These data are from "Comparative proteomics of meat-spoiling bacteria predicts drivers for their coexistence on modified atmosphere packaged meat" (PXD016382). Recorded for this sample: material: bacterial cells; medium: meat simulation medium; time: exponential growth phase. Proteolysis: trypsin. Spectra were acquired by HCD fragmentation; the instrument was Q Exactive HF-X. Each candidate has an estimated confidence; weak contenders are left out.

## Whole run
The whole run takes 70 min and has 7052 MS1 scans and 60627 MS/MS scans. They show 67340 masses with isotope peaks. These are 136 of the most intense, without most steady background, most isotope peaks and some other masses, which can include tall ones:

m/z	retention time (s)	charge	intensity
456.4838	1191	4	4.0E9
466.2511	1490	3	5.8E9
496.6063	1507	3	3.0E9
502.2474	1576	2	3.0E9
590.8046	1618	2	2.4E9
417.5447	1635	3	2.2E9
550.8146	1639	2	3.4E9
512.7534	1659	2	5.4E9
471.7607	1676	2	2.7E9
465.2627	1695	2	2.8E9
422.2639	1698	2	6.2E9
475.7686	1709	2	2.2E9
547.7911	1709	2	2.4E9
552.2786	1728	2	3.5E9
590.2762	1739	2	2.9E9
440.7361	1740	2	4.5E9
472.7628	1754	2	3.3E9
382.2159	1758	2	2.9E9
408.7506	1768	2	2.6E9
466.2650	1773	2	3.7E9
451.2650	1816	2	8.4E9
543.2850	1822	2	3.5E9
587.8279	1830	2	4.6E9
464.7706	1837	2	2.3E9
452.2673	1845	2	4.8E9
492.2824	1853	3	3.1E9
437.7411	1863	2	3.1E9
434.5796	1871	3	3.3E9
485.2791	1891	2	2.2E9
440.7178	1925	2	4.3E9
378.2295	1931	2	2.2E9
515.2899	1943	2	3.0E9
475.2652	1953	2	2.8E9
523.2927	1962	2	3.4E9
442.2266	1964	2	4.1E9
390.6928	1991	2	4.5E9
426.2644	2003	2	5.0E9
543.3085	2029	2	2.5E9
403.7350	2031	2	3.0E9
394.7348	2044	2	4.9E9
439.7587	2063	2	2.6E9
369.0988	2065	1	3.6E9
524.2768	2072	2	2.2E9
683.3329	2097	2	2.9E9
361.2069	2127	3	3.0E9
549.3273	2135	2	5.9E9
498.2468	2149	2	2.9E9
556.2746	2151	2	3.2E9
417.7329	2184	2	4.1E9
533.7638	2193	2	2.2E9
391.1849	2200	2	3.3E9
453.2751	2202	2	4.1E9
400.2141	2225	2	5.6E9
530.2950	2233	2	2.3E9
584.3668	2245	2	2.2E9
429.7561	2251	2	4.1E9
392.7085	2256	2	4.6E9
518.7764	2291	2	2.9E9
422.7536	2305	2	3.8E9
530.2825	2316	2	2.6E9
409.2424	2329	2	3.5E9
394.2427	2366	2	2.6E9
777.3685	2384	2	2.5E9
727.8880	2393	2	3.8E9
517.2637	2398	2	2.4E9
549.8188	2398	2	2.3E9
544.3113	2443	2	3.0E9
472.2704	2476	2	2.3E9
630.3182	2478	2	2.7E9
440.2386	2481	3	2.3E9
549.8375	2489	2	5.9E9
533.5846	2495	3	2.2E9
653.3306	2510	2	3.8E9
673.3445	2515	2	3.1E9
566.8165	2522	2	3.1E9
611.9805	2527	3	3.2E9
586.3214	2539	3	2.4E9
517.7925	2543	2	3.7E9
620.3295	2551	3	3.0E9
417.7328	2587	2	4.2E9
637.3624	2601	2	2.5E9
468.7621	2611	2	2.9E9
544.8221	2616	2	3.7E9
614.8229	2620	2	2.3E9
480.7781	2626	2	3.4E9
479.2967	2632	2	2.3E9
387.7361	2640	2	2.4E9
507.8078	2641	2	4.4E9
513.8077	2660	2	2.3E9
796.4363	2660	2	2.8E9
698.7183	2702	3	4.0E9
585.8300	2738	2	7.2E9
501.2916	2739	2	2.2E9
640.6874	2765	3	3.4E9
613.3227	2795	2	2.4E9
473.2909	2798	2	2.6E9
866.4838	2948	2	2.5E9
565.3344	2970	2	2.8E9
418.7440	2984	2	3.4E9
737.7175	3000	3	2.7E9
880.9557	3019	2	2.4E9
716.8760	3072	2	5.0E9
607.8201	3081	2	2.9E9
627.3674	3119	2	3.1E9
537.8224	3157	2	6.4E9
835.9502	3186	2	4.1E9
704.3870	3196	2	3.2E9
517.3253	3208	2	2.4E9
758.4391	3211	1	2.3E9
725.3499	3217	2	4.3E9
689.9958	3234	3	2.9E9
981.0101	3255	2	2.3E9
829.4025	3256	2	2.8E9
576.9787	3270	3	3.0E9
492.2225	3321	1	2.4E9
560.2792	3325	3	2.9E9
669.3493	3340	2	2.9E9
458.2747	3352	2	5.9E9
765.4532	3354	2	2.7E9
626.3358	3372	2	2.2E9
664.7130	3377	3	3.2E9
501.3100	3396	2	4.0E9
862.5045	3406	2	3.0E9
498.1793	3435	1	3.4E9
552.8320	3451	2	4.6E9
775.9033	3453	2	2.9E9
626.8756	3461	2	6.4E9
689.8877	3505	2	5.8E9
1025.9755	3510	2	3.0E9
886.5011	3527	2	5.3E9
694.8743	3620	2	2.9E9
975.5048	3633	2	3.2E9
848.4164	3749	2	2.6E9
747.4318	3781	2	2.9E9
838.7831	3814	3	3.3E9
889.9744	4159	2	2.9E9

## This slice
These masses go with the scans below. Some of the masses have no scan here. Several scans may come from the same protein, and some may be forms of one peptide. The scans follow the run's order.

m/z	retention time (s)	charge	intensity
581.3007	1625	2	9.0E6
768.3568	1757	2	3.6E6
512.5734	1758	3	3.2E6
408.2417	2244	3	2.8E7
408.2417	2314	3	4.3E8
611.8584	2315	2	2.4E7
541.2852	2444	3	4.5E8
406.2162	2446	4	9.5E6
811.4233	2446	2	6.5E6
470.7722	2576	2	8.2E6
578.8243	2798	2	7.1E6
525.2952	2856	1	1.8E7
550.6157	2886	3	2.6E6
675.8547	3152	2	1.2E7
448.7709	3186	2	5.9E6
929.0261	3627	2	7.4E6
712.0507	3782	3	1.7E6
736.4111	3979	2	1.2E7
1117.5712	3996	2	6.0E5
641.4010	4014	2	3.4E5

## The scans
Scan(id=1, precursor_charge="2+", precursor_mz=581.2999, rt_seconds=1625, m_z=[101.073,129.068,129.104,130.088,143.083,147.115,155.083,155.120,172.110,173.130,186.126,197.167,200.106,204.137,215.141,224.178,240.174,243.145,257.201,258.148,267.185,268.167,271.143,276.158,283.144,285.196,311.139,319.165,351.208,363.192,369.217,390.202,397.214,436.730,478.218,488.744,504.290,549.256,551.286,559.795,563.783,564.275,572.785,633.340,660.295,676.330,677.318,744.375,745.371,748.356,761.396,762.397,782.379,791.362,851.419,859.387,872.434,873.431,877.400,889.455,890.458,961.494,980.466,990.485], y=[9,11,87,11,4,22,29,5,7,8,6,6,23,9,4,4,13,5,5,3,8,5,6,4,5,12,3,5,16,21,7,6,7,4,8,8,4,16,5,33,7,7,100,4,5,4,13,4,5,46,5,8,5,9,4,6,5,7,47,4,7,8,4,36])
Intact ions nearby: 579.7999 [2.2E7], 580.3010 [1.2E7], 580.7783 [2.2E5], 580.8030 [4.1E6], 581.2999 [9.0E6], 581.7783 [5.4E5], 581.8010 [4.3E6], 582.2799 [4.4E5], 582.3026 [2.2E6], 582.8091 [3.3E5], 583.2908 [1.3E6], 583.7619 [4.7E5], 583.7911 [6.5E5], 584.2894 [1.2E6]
Putative peptide: [+43.0058]-KIEAQADSEK (highly likely)
Protein: Small ribosomal subunit protein uS19 (rpsS, A0AB35FZX3)
Peak identities: 572.79: precursor-NH3^2+ | 129.10: y1-H2O | 877.40: y8 | 748.36: y7 | 990.49: y9 | 200.11: int. AQ | 147.12: y1 | 363.19: y3 | 549.26: y5 | 677.32: y6 | 285.20: b2 | 130.09: y1-NH3 | 101.07: Imm-Q | 478.22: y4 | 267.19: b2-H2O | 397.21: b3-NH3 | 172.11: b1 | 271.14: int. AQA | 859.39: y8-H2O | 257.20: a2 | 660.30: y6-NH3 | 268.17: b2-NH3 | 782.38: b7-NH3 | 276.16: y2 | 258.15: y2-H2O

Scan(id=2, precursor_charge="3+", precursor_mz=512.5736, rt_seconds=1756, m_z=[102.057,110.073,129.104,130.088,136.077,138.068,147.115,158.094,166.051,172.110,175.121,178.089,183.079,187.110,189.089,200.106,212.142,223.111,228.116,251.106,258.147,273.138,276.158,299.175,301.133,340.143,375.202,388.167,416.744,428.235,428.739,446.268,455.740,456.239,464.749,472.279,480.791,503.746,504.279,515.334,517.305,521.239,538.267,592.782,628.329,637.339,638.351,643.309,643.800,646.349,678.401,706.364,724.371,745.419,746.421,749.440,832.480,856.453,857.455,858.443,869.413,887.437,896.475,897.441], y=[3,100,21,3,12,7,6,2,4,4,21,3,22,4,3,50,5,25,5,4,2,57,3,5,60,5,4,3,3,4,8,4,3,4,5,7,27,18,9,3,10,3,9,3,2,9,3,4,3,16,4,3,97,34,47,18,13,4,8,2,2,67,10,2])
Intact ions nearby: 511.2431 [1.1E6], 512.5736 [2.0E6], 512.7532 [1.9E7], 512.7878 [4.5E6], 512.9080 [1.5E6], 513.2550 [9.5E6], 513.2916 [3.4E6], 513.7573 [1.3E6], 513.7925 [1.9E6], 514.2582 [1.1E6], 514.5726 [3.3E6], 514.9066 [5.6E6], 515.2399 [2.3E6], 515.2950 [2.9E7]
Putative peptide: SYTSENSETDKFK (highly likely)
Protein: Multidrug resistance ABC transporter ATP-binding and permease protein (KII88_03685, A0AB35FY69)
Peak identities: 223.11: a2 | 129.10: y1-H2O | 136.08: Imm-Y | 147.12: y1 | 643.31: y11^2+ | 251.11: b2 | 375.20: y6-H2O^2+ | 592.78: y10^2+ | 130.09: y1-NH3 | 638.35: y5 | 102.06: Imm-E
Probable co-eluting peptide: HYSVYAER (2+), giving 175.12: y1 | 301.13: b2 | 388.17: b3 | 538.27: y4 | 637.34: y5 | 724.37: y6 | 887.44: y7

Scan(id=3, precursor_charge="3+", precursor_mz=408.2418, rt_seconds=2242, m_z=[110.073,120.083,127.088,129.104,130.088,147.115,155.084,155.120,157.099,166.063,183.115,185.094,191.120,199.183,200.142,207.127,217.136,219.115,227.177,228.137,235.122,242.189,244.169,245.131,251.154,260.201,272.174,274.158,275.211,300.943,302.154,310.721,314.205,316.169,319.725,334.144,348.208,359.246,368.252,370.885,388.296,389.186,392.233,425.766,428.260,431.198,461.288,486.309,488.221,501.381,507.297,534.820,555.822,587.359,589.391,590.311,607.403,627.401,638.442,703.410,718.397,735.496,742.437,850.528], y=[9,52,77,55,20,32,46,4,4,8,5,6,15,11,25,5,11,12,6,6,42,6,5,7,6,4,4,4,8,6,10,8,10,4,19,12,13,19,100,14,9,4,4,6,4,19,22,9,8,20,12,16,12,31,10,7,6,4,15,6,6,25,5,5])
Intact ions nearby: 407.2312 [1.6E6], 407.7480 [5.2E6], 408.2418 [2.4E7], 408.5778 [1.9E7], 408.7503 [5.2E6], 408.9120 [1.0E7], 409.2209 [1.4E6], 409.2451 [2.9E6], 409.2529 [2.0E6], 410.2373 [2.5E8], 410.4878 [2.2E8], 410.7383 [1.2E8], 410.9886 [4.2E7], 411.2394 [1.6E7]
Putative peptide: GPFADPHLLKK (almost certain)
Protein: Small ribosomal subunit protein uS19 (rpsS, A0AB35FZX3)
Peak identities: 368.25: y6^2+ | 127.09: a2 | 129.10: y1-H2O | 120.08: Imm-F | 155.08: b2 | 235.12: int. PH | 147.12: y1 | 735.50: y6 | 461.29: y8^2+ | 501.38: y4 | 130.09: y1-NH3 | 319.73: y5^2+ | 431.20: int. PFAD | 534.82: y9^2+ | 191.12: int. FA-CO | 638.44: y5 | 348.21: int. PHL | 334.14: int. FAD | 219.12: int. FA | 199.18: int. LL-CO | 217.14: int. PF-CO | 302.15: b3 | 589.39: int. PHLLK | 388.30: y3 | 110.07: Imm-H | 488.22: b5 | 275.21: y2 | 245.13: int. PF | 425.77: y7^2+ | 251.15: int. HL | 242.19: int. LK | 227.18: int. LL | 207.13: int. PH-CO | 850.53: y7 | 274.16: a3 | 316.17: int. PFA

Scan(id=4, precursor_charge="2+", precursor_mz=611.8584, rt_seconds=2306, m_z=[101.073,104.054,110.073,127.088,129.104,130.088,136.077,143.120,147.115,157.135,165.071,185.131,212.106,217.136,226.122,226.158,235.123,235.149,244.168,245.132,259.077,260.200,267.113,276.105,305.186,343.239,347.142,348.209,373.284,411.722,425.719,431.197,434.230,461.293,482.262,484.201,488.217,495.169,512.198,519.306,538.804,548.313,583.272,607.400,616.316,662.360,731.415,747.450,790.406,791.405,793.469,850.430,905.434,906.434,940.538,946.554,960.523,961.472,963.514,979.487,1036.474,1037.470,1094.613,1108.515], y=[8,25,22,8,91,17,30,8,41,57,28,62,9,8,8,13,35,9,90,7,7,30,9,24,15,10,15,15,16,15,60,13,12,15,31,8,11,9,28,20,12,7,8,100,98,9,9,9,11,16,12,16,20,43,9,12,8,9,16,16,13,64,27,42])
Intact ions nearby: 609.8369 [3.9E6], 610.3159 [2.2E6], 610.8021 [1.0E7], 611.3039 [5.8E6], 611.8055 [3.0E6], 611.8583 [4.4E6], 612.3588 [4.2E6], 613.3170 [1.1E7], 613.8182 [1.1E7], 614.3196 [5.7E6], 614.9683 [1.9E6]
Putative peptide: KGPFADPHLLK (almost certain)
Protein: Small ribosomal subunit protein uS19 (rpsS, A0AB35FZX3)
Peak identities: 607.40: y5 | 616.32: b6 | 129.10: y1-H2O | 425.72: b8^2+ | 147.12: y1 | 482.26: b9^2+ | 260.20: y2 | 1094.61: y10 | 110.07: Imm-H | 130.09: y1-NH3 | 963.51: b9 | 373.28: y3 | 850.43: b8 | 461.29: int. PHLL | 348.21: int. PHL | 431.20: int. PFAD | 793.47: y7 | 538.80: b10^2+ | 940.54: y8
Probable co-eluting peptide: IAMDENLEGTK (2+), giving 185.13: b2 | 305.19: y3 | 434.23: y4 | 790.41: y7 | 905.43: y8 | 1036.47: y9

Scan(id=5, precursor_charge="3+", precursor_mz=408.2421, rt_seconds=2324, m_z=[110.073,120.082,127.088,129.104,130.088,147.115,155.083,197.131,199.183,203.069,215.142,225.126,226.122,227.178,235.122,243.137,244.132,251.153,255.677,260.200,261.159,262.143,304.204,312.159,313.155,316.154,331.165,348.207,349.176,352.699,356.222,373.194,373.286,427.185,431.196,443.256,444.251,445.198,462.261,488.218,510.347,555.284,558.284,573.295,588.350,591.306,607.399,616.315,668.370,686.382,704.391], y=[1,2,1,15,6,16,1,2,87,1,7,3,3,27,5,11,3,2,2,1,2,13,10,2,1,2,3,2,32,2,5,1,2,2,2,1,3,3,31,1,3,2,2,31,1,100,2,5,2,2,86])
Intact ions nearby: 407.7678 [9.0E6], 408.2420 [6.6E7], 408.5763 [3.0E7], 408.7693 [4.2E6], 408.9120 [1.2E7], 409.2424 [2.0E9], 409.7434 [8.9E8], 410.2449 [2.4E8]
The same neutral mass as scan 4, at another charge and at about the same time. Shared peaks include that scan's b6, y1, y2, y3 and y5.
Putative peptide: KGPFADPHLLK (highly likely)
Protein: Small ribosomal subunit protein uS19 (rpsS, A0AB35FZX3)
Peak identities: 462.26: y8-NH3^2+ | 147.12: y1 | 129.10: y1-H2O | 304.20: y5^2+ | 130.09: y1-NH3 | 616.32: b6 | 510.35: y4 | 120.08: Imm-F | 607.40: y5 | 255.68: y4^2+ | 373.29: y3 | 110.07: Imm-H | 260.20: y2

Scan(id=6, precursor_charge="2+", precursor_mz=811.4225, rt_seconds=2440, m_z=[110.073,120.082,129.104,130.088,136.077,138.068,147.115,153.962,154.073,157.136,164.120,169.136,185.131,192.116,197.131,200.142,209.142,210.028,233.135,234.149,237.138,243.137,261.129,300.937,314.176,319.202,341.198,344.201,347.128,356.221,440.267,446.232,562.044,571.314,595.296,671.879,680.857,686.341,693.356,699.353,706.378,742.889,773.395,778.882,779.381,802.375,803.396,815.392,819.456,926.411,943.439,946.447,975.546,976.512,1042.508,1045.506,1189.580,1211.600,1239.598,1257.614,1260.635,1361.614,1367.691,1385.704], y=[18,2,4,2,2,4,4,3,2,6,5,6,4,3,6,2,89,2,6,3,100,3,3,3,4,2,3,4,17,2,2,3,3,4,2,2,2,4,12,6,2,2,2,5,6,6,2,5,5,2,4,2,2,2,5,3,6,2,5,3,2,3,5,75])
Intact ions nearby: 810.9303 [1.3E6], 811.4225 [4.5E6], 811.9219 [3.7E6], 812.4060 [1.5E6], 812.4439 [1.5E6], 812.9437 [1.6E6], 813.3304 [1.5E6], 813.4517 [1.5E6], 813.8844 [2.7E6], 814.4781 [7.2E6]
Putative peptide: HVPVFVQEDMVGHK (almost certain)
Protein: Small ribosomal subunit protein uS19 (rpsS, A0AB35FZX3)
Peak identities: 237.14: b2 | 209.14: a2 | 1385.70: y12 | 110.07: Imm-H | 693.36: y12^2+ | 1189.58: y10 | 197.13: int. VP | 169.14: int. VP-CO | 1367.69: y12-H2O | 1042.51: y9 | 571.31: y5 | 147.12: y1 | 686.34: y6 | 344.20: int. PVF | 129.10: y1-H2O | 943.44: y8 | 341.20: y3 | 742.89: y13^2+ | 130.09: y1-NH3 | 926.41: y8-NH3 | 595.30: y10^2+ | 120.08: Imm-F | 440.27: y4

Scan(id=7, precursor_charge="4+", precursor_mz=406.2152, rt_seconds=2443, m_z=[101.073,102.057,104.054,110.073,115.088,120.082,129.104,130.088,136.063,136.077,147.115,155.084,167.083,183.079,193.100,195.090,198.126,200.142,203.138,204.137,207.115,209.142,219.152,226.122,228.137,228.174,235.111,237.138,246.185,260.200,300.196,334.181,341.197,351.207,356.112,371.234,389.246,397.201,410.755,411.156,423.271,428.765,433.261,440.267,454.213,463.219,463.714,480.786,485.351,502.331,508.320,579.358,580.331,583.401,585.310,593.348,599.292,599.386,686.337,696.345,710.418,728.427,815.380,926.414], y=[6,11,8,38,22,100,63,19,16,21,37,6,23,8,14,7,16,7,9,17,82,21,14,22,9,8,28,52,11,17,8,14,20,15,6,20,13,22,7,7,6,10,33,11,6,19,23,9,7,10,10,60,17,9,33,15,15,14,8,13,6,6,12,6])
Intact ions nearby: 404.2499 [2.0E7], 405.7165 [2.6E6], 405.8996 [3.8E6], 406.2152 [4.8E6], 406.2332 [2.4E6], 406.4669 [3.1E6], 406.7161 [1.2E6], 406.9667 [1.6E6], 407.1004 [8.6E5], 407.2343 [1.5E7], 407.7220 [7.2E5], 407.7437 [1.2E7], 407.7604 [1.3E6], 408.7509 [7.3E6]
Same neutral mass as scan 6, in a different charge state and at about the same time. Recurring here: scan 6's b2, y1, y3, y4 and y6.
Putative peptide: HVPVFVQEDMVGHK (almost certain)
Protein: Small ribosomal subunit protein uS19 (rpsS, A0AB35FZX3)
Peak identities: 120.08: Imm-F | 129.10: y1-H2O | 237.14: b2 | 110.07: Imm-H | 147.12: y1 | 433.26: b4 | 463.71: y8-NH3^2+ | 397.20: y10^3+ | 209.14: a2 | 341.20: y3 | 130.09: y1-NH3 | 463.22: y8-H2O^2+ | 580.33: b5 | 815.38: y7 | 440.27: y4 | 102.06: Imm-E | 104.05: Imm-M | 686.34: y6 | 101.07: Imm-Q | 926.41: y8-NH3
Probable co-eluting peptide: EMVKEPLELK (3+), giving 260.20: y2 | 389.25: y3 | 502.33: y4 | 599.39: y5 | 728.43: y6

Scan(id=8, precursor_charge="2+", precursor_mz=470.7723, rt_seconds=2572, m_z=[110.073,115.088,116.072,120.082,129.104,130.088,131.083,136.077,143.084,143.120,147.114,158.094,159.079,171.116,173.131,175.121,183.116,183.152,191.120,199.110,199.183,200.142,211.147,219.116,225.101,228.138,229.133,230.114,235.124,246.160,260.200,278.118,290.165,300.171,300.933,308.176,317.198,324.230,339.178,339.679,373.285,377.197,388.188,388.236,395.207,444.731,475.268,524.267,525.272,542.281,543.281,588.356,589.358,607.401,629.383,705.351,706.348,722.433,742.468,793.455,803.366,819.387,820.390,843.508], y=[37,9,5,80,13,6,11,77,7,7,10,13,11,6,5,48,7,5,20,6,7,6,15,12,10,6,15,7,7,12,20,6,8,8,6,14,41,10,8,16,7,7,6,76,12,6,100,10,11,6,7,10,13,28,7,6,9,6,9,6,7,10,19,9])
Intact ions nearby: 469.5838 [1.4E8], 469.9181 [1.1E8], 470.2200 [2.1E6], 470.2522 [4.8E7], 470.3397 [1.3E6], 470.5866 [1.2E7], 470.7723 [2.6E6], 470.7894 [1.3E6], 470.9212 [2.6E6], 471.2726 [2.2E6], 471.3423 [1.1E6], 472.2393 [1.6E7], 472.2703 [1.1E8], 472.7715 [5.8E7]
Against scan 4, the neutral mass is about 282.17 Da lighter. Shared peaks include scan 4's y1, y2, y3, y5 and y7.
Putative peptide: FADPHLLK (more likely than not)
Protein: Small ribosomal subunit protein uS19 (rpsS, A0AB35FZX3), if the peptide is right
Peak identities: 120.08: Imm-F | 388.24: y7-H2O^2+ | 110.07: Imm-H | 607.40: y5 | 260.20: y2 | 191.12: a2 | 129.10: y1-H2O | 219.12: b2 | 147.11: y1 | 373.29: y3 | 722.43: y6 | 130.09: y1-NH3 | 793.46: y7

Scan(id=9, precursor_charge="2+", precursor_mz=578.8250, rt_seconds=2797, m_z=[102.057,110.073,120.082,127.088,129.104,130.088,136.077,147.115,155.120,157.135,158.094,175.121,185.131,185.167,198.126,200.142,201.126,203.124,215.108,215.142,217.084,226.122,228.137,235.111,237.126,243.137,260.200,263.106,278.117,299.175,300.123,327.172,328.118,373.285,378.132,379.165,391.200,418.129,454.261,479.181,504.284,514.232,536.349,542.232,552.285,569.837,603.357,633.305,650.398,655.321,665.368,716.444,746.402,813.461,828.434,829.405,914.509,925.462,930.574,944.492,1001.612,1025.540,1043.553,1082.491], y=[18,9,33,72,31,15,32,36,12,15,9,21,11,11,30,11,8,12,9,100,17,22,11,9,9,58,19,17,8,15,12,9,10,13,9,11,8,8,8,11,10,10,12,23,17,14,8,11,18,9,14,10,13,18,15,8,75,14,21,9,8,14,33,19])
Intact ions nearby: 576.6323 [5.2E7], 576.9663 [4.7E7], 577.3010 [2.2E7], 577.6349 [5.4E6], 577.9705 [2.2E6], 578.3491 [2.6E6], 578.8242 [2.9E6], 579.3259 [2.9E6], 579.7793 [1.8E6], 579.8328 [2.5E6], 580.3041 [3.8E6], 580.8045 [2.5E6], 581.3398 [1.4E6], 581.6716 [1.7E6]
Putative peptide: IETYNYILK (almost certain)
Protein: Multidrug resistance ABC transporter ATP-binding and permease protein (KII88_03685, A0AB35FY69)
Peak identities: 215.14: a2 | 914.51: y7 | 243.14: b2 | 147.12: y1 | 1043.55: y8 | 136.08: Imm-Y | 129.10: y1-H2O | 542.23: int. TYNY | 260.20: y2 | 813.46: y6 | 102.06: Imm-E | 650.40: y5 | 130.09: y1-NH3 | 1025.54: y8-H2O | 373.29: y3 | 536.35: y4 | 379.17: int. TYN | 504.28: int. NYIL | 391.20: int. NYI

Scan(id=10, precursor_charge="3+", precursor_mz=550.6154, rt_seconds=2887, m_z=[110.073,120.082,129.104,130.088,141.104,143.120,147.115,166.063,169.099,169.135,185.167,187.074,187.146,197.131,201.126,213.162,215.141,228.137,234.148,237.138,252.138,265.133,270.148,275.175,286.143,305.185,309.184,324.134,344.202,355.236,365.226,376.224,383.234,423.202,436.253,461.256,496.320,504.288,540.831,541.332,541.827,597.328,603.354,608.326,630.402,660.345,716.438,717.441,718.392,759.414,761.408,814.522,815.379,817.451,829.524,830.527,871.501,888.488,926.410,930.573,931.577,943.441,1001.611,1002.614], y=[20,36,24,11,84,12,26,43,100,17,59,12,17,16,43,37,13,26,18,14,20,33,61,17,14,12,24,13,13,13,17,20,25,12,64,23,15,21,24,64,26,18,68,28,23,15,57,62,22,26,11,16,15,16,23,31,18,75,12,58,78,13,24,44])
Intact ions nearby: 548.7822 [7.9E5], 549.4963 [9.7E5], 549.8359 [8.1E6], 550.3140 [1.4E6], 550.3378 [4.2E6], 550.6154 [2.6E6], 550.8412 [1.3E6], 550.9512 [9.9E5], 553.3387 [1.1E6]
Compared with scan 7, this peptide measures about 27.99 Da heavier. Shared peaks include that scan's y1 and y7. Moved by the same mass: that scan's b2 to 265.13, b4 to 461.26, b5 to 608.33.
Putative peptide: [+27.9949]-HVPVFVQEDMVGHK (more likely than not)
Protein: Small ribosomal subunit protein uS19 (rpsS, A0AB35FZX3), if the peptide is right
Peak identities: 166.06: b1 | 120.08: Imm-F | 265.13: b2 | 608.33: b5 | 147.12: y1 | 129.10: y1-H2O | 461.26: b4 | 110.07: Imm-H | 817.45: b7-H2O | 815.38: y7 | 237.14: a2 | 943.44: y8 | 926.41: y8-NH3 | 130.09: y1-NH3

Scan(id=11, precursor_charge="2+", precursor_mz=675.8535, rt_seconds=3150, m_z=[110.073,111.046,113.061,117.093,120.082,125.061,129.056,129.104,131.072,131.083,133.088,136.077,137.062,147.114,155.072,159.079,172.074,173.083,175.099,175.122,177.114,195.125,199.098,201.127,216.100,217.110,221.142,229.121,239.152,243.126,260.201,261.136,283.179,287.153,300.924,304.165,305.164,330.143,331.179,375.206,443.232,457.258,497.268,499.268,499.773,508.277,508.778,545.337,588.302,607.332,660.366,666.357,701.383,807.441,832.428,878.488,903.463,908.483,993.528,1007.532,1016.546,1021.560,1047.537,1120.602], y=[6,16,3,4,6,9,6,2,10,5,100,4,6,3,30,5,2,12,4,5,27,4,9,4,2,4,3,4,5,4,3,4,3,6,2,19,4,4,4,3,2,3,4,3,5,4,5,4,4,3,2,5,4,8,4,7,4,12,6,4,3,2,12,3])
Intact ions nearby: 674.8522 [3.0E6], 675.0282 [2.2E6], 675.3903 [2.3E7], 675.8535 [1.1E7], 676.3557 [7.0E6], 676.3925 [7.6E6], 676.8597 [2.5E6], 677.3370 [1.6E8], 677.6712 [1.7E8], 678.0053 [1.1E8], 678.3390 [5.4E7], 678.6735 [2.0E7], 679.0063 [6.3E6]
Putative peptide: SAGNITFDGIDIK (highly likely)
Protein: Multidrug resistance ABC transporter ATP-binding and permease protein (KII88_03685, A0AB35FY69)
Peak identities: 908.48: y8 | 807.44: y7 | 120.08: Imm-F | 159.08: b2 | 131.08: a2 | 330.14: b4 | 588.30: y11-NH3^2+ | 545.34: y5 | 147.11: y1 | 260.20: y2 | 129.10: y1-H2O | 216.10: b3 | 1021.56: y9 | 660.37: y6 | 443.23: b5

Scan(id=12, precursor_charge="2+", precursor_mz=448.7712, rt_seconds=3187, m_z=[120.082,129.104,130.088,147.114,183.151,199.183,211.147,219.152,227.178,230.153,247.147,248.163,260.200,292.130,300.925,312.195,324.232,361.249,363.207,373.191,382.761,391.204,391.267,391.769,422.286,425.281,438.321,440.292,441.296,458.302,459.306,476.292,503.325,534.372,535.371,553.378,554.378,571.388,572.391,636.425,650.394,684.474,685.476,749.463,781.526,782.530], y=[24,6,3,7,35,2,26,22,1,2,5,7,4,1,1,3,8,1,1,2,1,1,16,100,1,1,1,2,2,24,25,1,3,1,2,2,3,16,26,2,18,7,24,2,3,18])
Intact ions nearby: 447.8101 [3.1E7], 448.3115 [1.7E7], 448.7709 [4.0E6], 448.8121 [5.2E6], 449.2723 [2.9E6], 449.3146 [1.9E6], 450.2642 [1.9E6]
Putative peptide: FVFGSVLK (almost certain)
Protein: Multidrug resistance ABC transporter ATP-binding and permease protein (KII88_03685, A0AB35FY69)
Peak identities: 120.08: Imm-F | 219.15: a2 | 650.39: y6 | 147.11: y1 | 129.10: y1-H2O | 247.15: b2 | 260.20: y2 | 503.33: y5 | 130.09: y1-NH3 | 749.46: y7
Probable co-eluting peptide: LPILPLTK (2+), giving 211.15: b2 | 248.16: y2 | 324.23: b3 | 361.25: y3 | 458.30: y4 | 534.37: b5 | 571.39: y5 | 684.47: y6 | 781.53: y7

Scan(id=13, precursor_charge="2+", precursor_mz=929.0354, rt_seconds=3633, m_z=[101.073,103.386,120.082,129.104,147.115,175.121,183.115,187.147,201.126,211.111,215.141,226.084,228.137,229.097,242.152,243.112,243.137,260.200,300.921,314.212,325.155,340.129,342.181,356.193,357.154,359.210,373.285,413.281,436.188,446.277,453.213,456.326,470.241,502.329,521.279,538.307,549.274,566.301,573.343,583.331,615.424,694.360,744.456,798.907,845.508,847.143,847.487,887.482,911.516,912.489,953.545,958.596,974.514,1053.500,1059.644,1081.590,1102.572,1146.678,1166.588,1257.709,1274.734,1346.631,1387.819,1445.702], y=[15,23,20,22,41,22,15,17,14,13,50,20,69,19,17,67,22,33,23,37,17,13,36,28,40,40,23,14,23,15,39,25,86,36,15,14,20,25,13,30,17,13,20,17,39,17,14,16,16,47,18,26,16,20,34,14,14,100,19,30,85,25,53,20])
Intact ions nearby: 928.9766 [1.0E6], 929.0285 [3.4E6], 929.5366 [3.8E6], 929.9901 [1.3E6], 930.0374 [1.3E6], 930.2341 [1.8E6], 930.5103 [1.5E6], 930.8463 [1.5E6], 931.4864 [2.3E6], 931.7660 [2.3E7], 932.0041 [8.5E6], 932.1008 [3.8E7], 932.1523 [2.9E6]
Putative peptide: INNQLQSTLTEIELIK (almost certain)
Protein: Multidrug resistance ABC transporter ATP-binding and permease protein (KII88_03685, A0AB35FY69)
Peak identities: 1146.68: y10 | 470.24: b4 | 1274.73: y11 | 228.14: b2 | 243.11: int. NQ | 1387.82: y12 | 215.14: int. TL | 147.12: y1 | 357.15: int. NNQ | 453.21: b4-NH3 | 845.51: y7 | 342.18: b3 | 502.33: y4 | 1059.64: y9 | 260.20: y2 | 583.33: b5 | 1257.71: y11-NH3 | 958.60: y8 | 566.30: b5-NH3 | 373.29: y3 | 243.14: int. EI | 129.10: y1-H2O | 744.46: y6 | 229.10: int. NN | 325.16: b3-NH3 | 242.15: int. QL | 187.15: int. TL-CO | 101.07: Imm-Q | 694.36: b6-NH3 | 211.11: b2-NH3

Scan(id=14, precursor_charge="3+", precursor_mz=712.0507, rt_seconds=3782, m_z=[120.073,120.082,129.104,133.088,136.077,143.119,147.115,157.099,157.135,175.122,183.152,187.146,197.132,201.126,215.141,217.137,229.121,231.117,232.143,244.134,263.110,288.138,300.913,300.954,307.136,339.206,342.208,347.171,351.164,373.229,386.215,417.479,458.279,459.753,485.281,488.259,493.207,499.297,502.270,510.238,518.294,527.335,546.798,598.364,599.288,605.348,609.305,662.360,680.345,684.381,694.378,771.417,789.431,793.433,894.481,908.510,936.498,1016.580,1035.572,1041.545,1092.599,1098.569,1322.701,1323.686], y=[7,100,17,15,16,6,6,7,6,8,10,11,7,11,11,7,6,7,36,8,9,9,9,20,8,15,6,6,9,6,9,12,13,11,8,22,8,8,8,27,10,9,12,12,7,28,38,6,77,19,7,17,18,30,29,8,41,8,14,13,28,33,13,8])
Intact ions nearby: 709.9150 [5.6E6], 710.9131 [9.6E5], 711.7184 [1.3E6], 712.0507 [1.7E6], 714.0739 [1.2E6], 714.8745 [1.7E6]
Putative peptide: RSTIFPSFVGFTIAVYDGR with an M+1 precursor (almost certain)
Protein: Small ribosomal subunit protein uS19 (rpsS, A0AB35FZX3)
Peak identities: 120.08: Imm-F | 680.35: y6 | 936.50: b8 | 609.31: y5 | 232.14: y2 | 1098.57: y10 | 793.43: y7 | 894.48: y8 | 1092.60: b10 | 605.35: b5 | 510.24: y4 | 488.26: int. PSFVG | 684.38: b6-H2O | 789.43: b7 | 771.42: b7-H2O | 129.10: int. VG-CO | 136.08: Imm-Y | 1035.57: b9 | 1322.70: b12-H2O | 458.28: b4 | 1041.55: y9 | 546.80: b10^2+ | 215.14: int. TI | 459.75: b8-H2O^2+ | 187.15: int. TI-CO | 518.29: b9^2+ | 386.22: b7-H2O^2+ | 1323.69: b12-NH3 | 175.12: y1 | 493.21: y4-NH3 | 908.51: a8 | 157.10: int. VG | 197.13: int. TI-H2O | 662.36: b12-NH3^2+ | 347.17: y3

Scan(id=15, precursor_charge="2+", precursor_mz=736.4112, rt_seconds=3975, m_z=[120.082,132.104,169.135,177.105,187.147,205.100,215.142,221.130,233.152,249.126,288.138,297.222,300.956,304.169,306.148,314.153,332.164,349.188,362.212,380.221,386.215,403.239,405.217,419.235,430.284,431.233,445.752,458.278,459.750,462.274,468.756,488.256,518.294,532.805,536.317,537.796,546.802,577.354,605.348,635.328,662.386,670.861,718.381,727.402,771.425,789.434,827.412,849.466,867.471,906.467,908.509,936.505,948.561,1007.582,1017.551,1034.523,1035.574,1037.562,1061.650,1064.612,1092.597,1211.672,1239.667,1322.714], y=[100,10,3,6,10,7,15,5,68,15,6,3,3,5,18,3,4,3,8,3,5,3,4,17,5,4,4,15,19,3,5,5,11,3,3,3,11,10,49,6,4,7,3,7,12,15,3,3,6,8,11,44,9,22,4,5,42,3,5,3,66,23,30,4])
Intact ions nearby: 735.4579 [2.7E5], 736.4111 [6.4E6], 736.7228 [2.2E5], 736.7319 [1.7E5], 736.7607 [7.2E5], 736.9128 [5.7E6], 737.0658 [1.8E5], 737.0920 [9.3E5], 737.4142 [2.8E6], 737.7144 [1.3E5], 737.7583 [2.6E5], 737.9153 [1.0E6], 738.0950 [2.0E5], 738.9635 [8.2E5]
Putative peptide: RSTIFPSFVGFTI (almost certain)
Protein: Small ribosomal subunit protein uS19 (rpsS, A0AB35FZX3)
Peak identities: 120.08: Imm-F | 233.15: y2 | 1092.60: b10 | 605.35: b5 | 936.51: b8 | 1035.57: b9 | 1239.67: b11 | 1211.67: a11 | 1007.58: a9 | 459.75: b8-H2O^2+ | 306.15: int. GFT | 419.24: y4-H2O | 789.43: b7 | 215.14: y2-H2O | 458.28: b4 | 249.13: int. FT | 771.43: b7-H2O | 546.80: b10^2+ | 908.51: a8 | 518.29: b9^2+ | 577.35: a5 | 132.10: y1 | 362.21: y3-H2O | 205.10: int. GF | 670.86: b12^2+ | 727.40: precursor-H2O^2+ | 635.33: int. PSFVGF | 177.11: int. GF-CO | 288.14: int. GFT-H2O | 867.47: y8 | 304.17: int. FVG | 386.22: b7-H2O^2+ | 430.28: a4 | 221.13: int. FT-CO | 468.76: b8^2+ | 488.26: int. PSFVG | 332.16: int. FPS | 1322.71: b12-H2O | 431.23: int. PSFV | 405.22: int. VGFT | 380.22: y3 | 537.80: b10-H2O^2+ | 536.32: y5 | 314.15: int. FPS-H2O | 849.47: y8-H2O

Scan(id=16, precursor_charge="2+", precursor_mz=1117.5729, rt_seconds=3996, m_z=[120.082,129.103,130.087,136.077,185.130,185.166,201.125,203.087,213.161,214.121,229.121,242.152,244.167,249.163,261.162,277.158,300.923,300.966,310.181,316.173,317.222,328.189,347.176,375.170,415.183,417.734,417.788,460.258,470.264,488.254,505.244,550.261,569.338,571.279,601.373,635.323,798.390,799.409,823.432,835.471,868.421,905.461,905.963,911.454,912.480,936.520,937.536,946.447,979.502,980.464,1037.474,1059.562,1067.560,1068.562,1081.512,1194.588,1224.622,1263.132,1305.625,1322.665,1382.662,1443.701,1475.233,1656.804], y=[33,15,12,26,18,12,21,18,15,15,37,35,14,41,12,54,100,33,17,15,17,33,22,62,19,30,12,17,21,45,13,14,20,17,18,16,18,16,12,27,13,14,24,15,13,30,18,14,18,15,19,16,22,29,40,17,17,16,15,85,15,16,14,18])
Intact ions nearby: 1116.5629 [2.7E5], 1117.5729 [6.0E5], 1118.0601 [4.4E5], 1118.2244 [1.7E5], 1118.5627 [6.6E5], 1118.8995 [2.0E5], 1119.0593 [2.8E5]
Putative peptide: no peptide assigned

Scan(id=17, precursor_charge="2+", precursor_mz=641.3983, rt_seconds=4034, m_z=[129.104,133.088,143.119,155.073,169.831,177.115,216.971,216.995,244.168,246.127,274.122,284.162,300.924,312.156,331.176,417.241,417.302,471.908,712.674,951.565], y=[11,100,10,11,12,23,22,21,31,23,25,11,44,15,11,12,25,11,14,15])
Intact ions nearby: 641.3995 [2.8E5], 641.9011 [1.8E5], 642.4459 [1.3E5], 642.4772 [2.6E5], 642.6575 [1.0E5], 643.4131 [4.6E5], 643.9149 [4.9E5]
Putative peptide: unidentified

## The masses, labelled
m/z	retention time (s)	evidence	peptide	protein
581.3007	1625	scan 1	[+43.0058]-KIEAQADSEK	rpsS
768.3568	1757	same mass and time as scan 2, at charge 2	SYTSENSETDKFK	Multidrug resistance ABC transporter ATP-binding and permease protein (A0AB35FY69)
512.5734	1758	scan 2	SYTSENSETDKFK	Multidrug resistance ABC transporter ATP-binding and permease protein (A0AB35FY69)
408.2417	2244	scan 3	GPFADPHLLKK	rpsS
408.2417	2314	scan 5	KGPFADPHLLK	rpsS
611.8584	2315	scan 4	KGPFADPHLLK	rpsS
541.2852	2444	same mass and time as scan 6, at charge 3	HVPVFVQEDMVGHK	rpsS
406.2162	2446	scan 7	HVPVFVQEDMVGHK	rpsS
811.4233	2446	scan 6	HVPVFVQEDMVGHK	rpsS
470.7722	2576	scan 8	FADPHLLK (uncertain)	rpsS, if the peptide is right
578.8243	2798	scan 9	IETYNYILK	Multidrug resistance ABC transporter ATP-binding and permease protein (A0AB35FY69)
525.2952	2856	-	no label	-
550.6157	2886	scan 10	[+27.9949]-HVPVFVQEDMVGHK (uncertain)	rpsS, if the peptide is right
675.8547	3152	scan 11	SAGNITFDGIDIK	Multidrug resistance ABC transporter ATP-binding and permease protein (A0AB35FY69)
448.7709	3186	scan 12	FVFGSVLK	Multidrug resistance ABC transporter ATP-binding and permease protein (A0AB35FY69)
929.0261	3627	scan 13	INNQLQSTLTEIELIK	Multidrug resistance ABC transporter ATP-binding and permease protein (A0AB35FY69)
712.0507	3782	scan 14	RSTIFPSFVGFTIAVYDGR with an M+1 precursor	rpsS
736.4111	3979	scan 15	RSTIFPSFVGFTI	rpsS
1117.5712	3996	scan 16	no label	-
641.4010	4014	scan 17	no label	-

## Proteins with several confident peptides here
- Scans 1, 3, 4, 5, 6, 7, 14 and 15: 6 peptides of Small ribosomal subunit protein uS19 (rpsS, A0AB35FZX3). These scans cover residues 7-27, 37-55 and 57-70 of its 93 residues. Scans 8 and 10 may belong here too.
- Scans 2, 9, 11, 12 and 13: 5 peptides of Multidrug resistance ABC transporter ATP-binding and permease protein (KII88_03685, A0AB35FY69). These scans cover residues 30-37, 117-125, 218-246 and 414-426 of its 598 residues.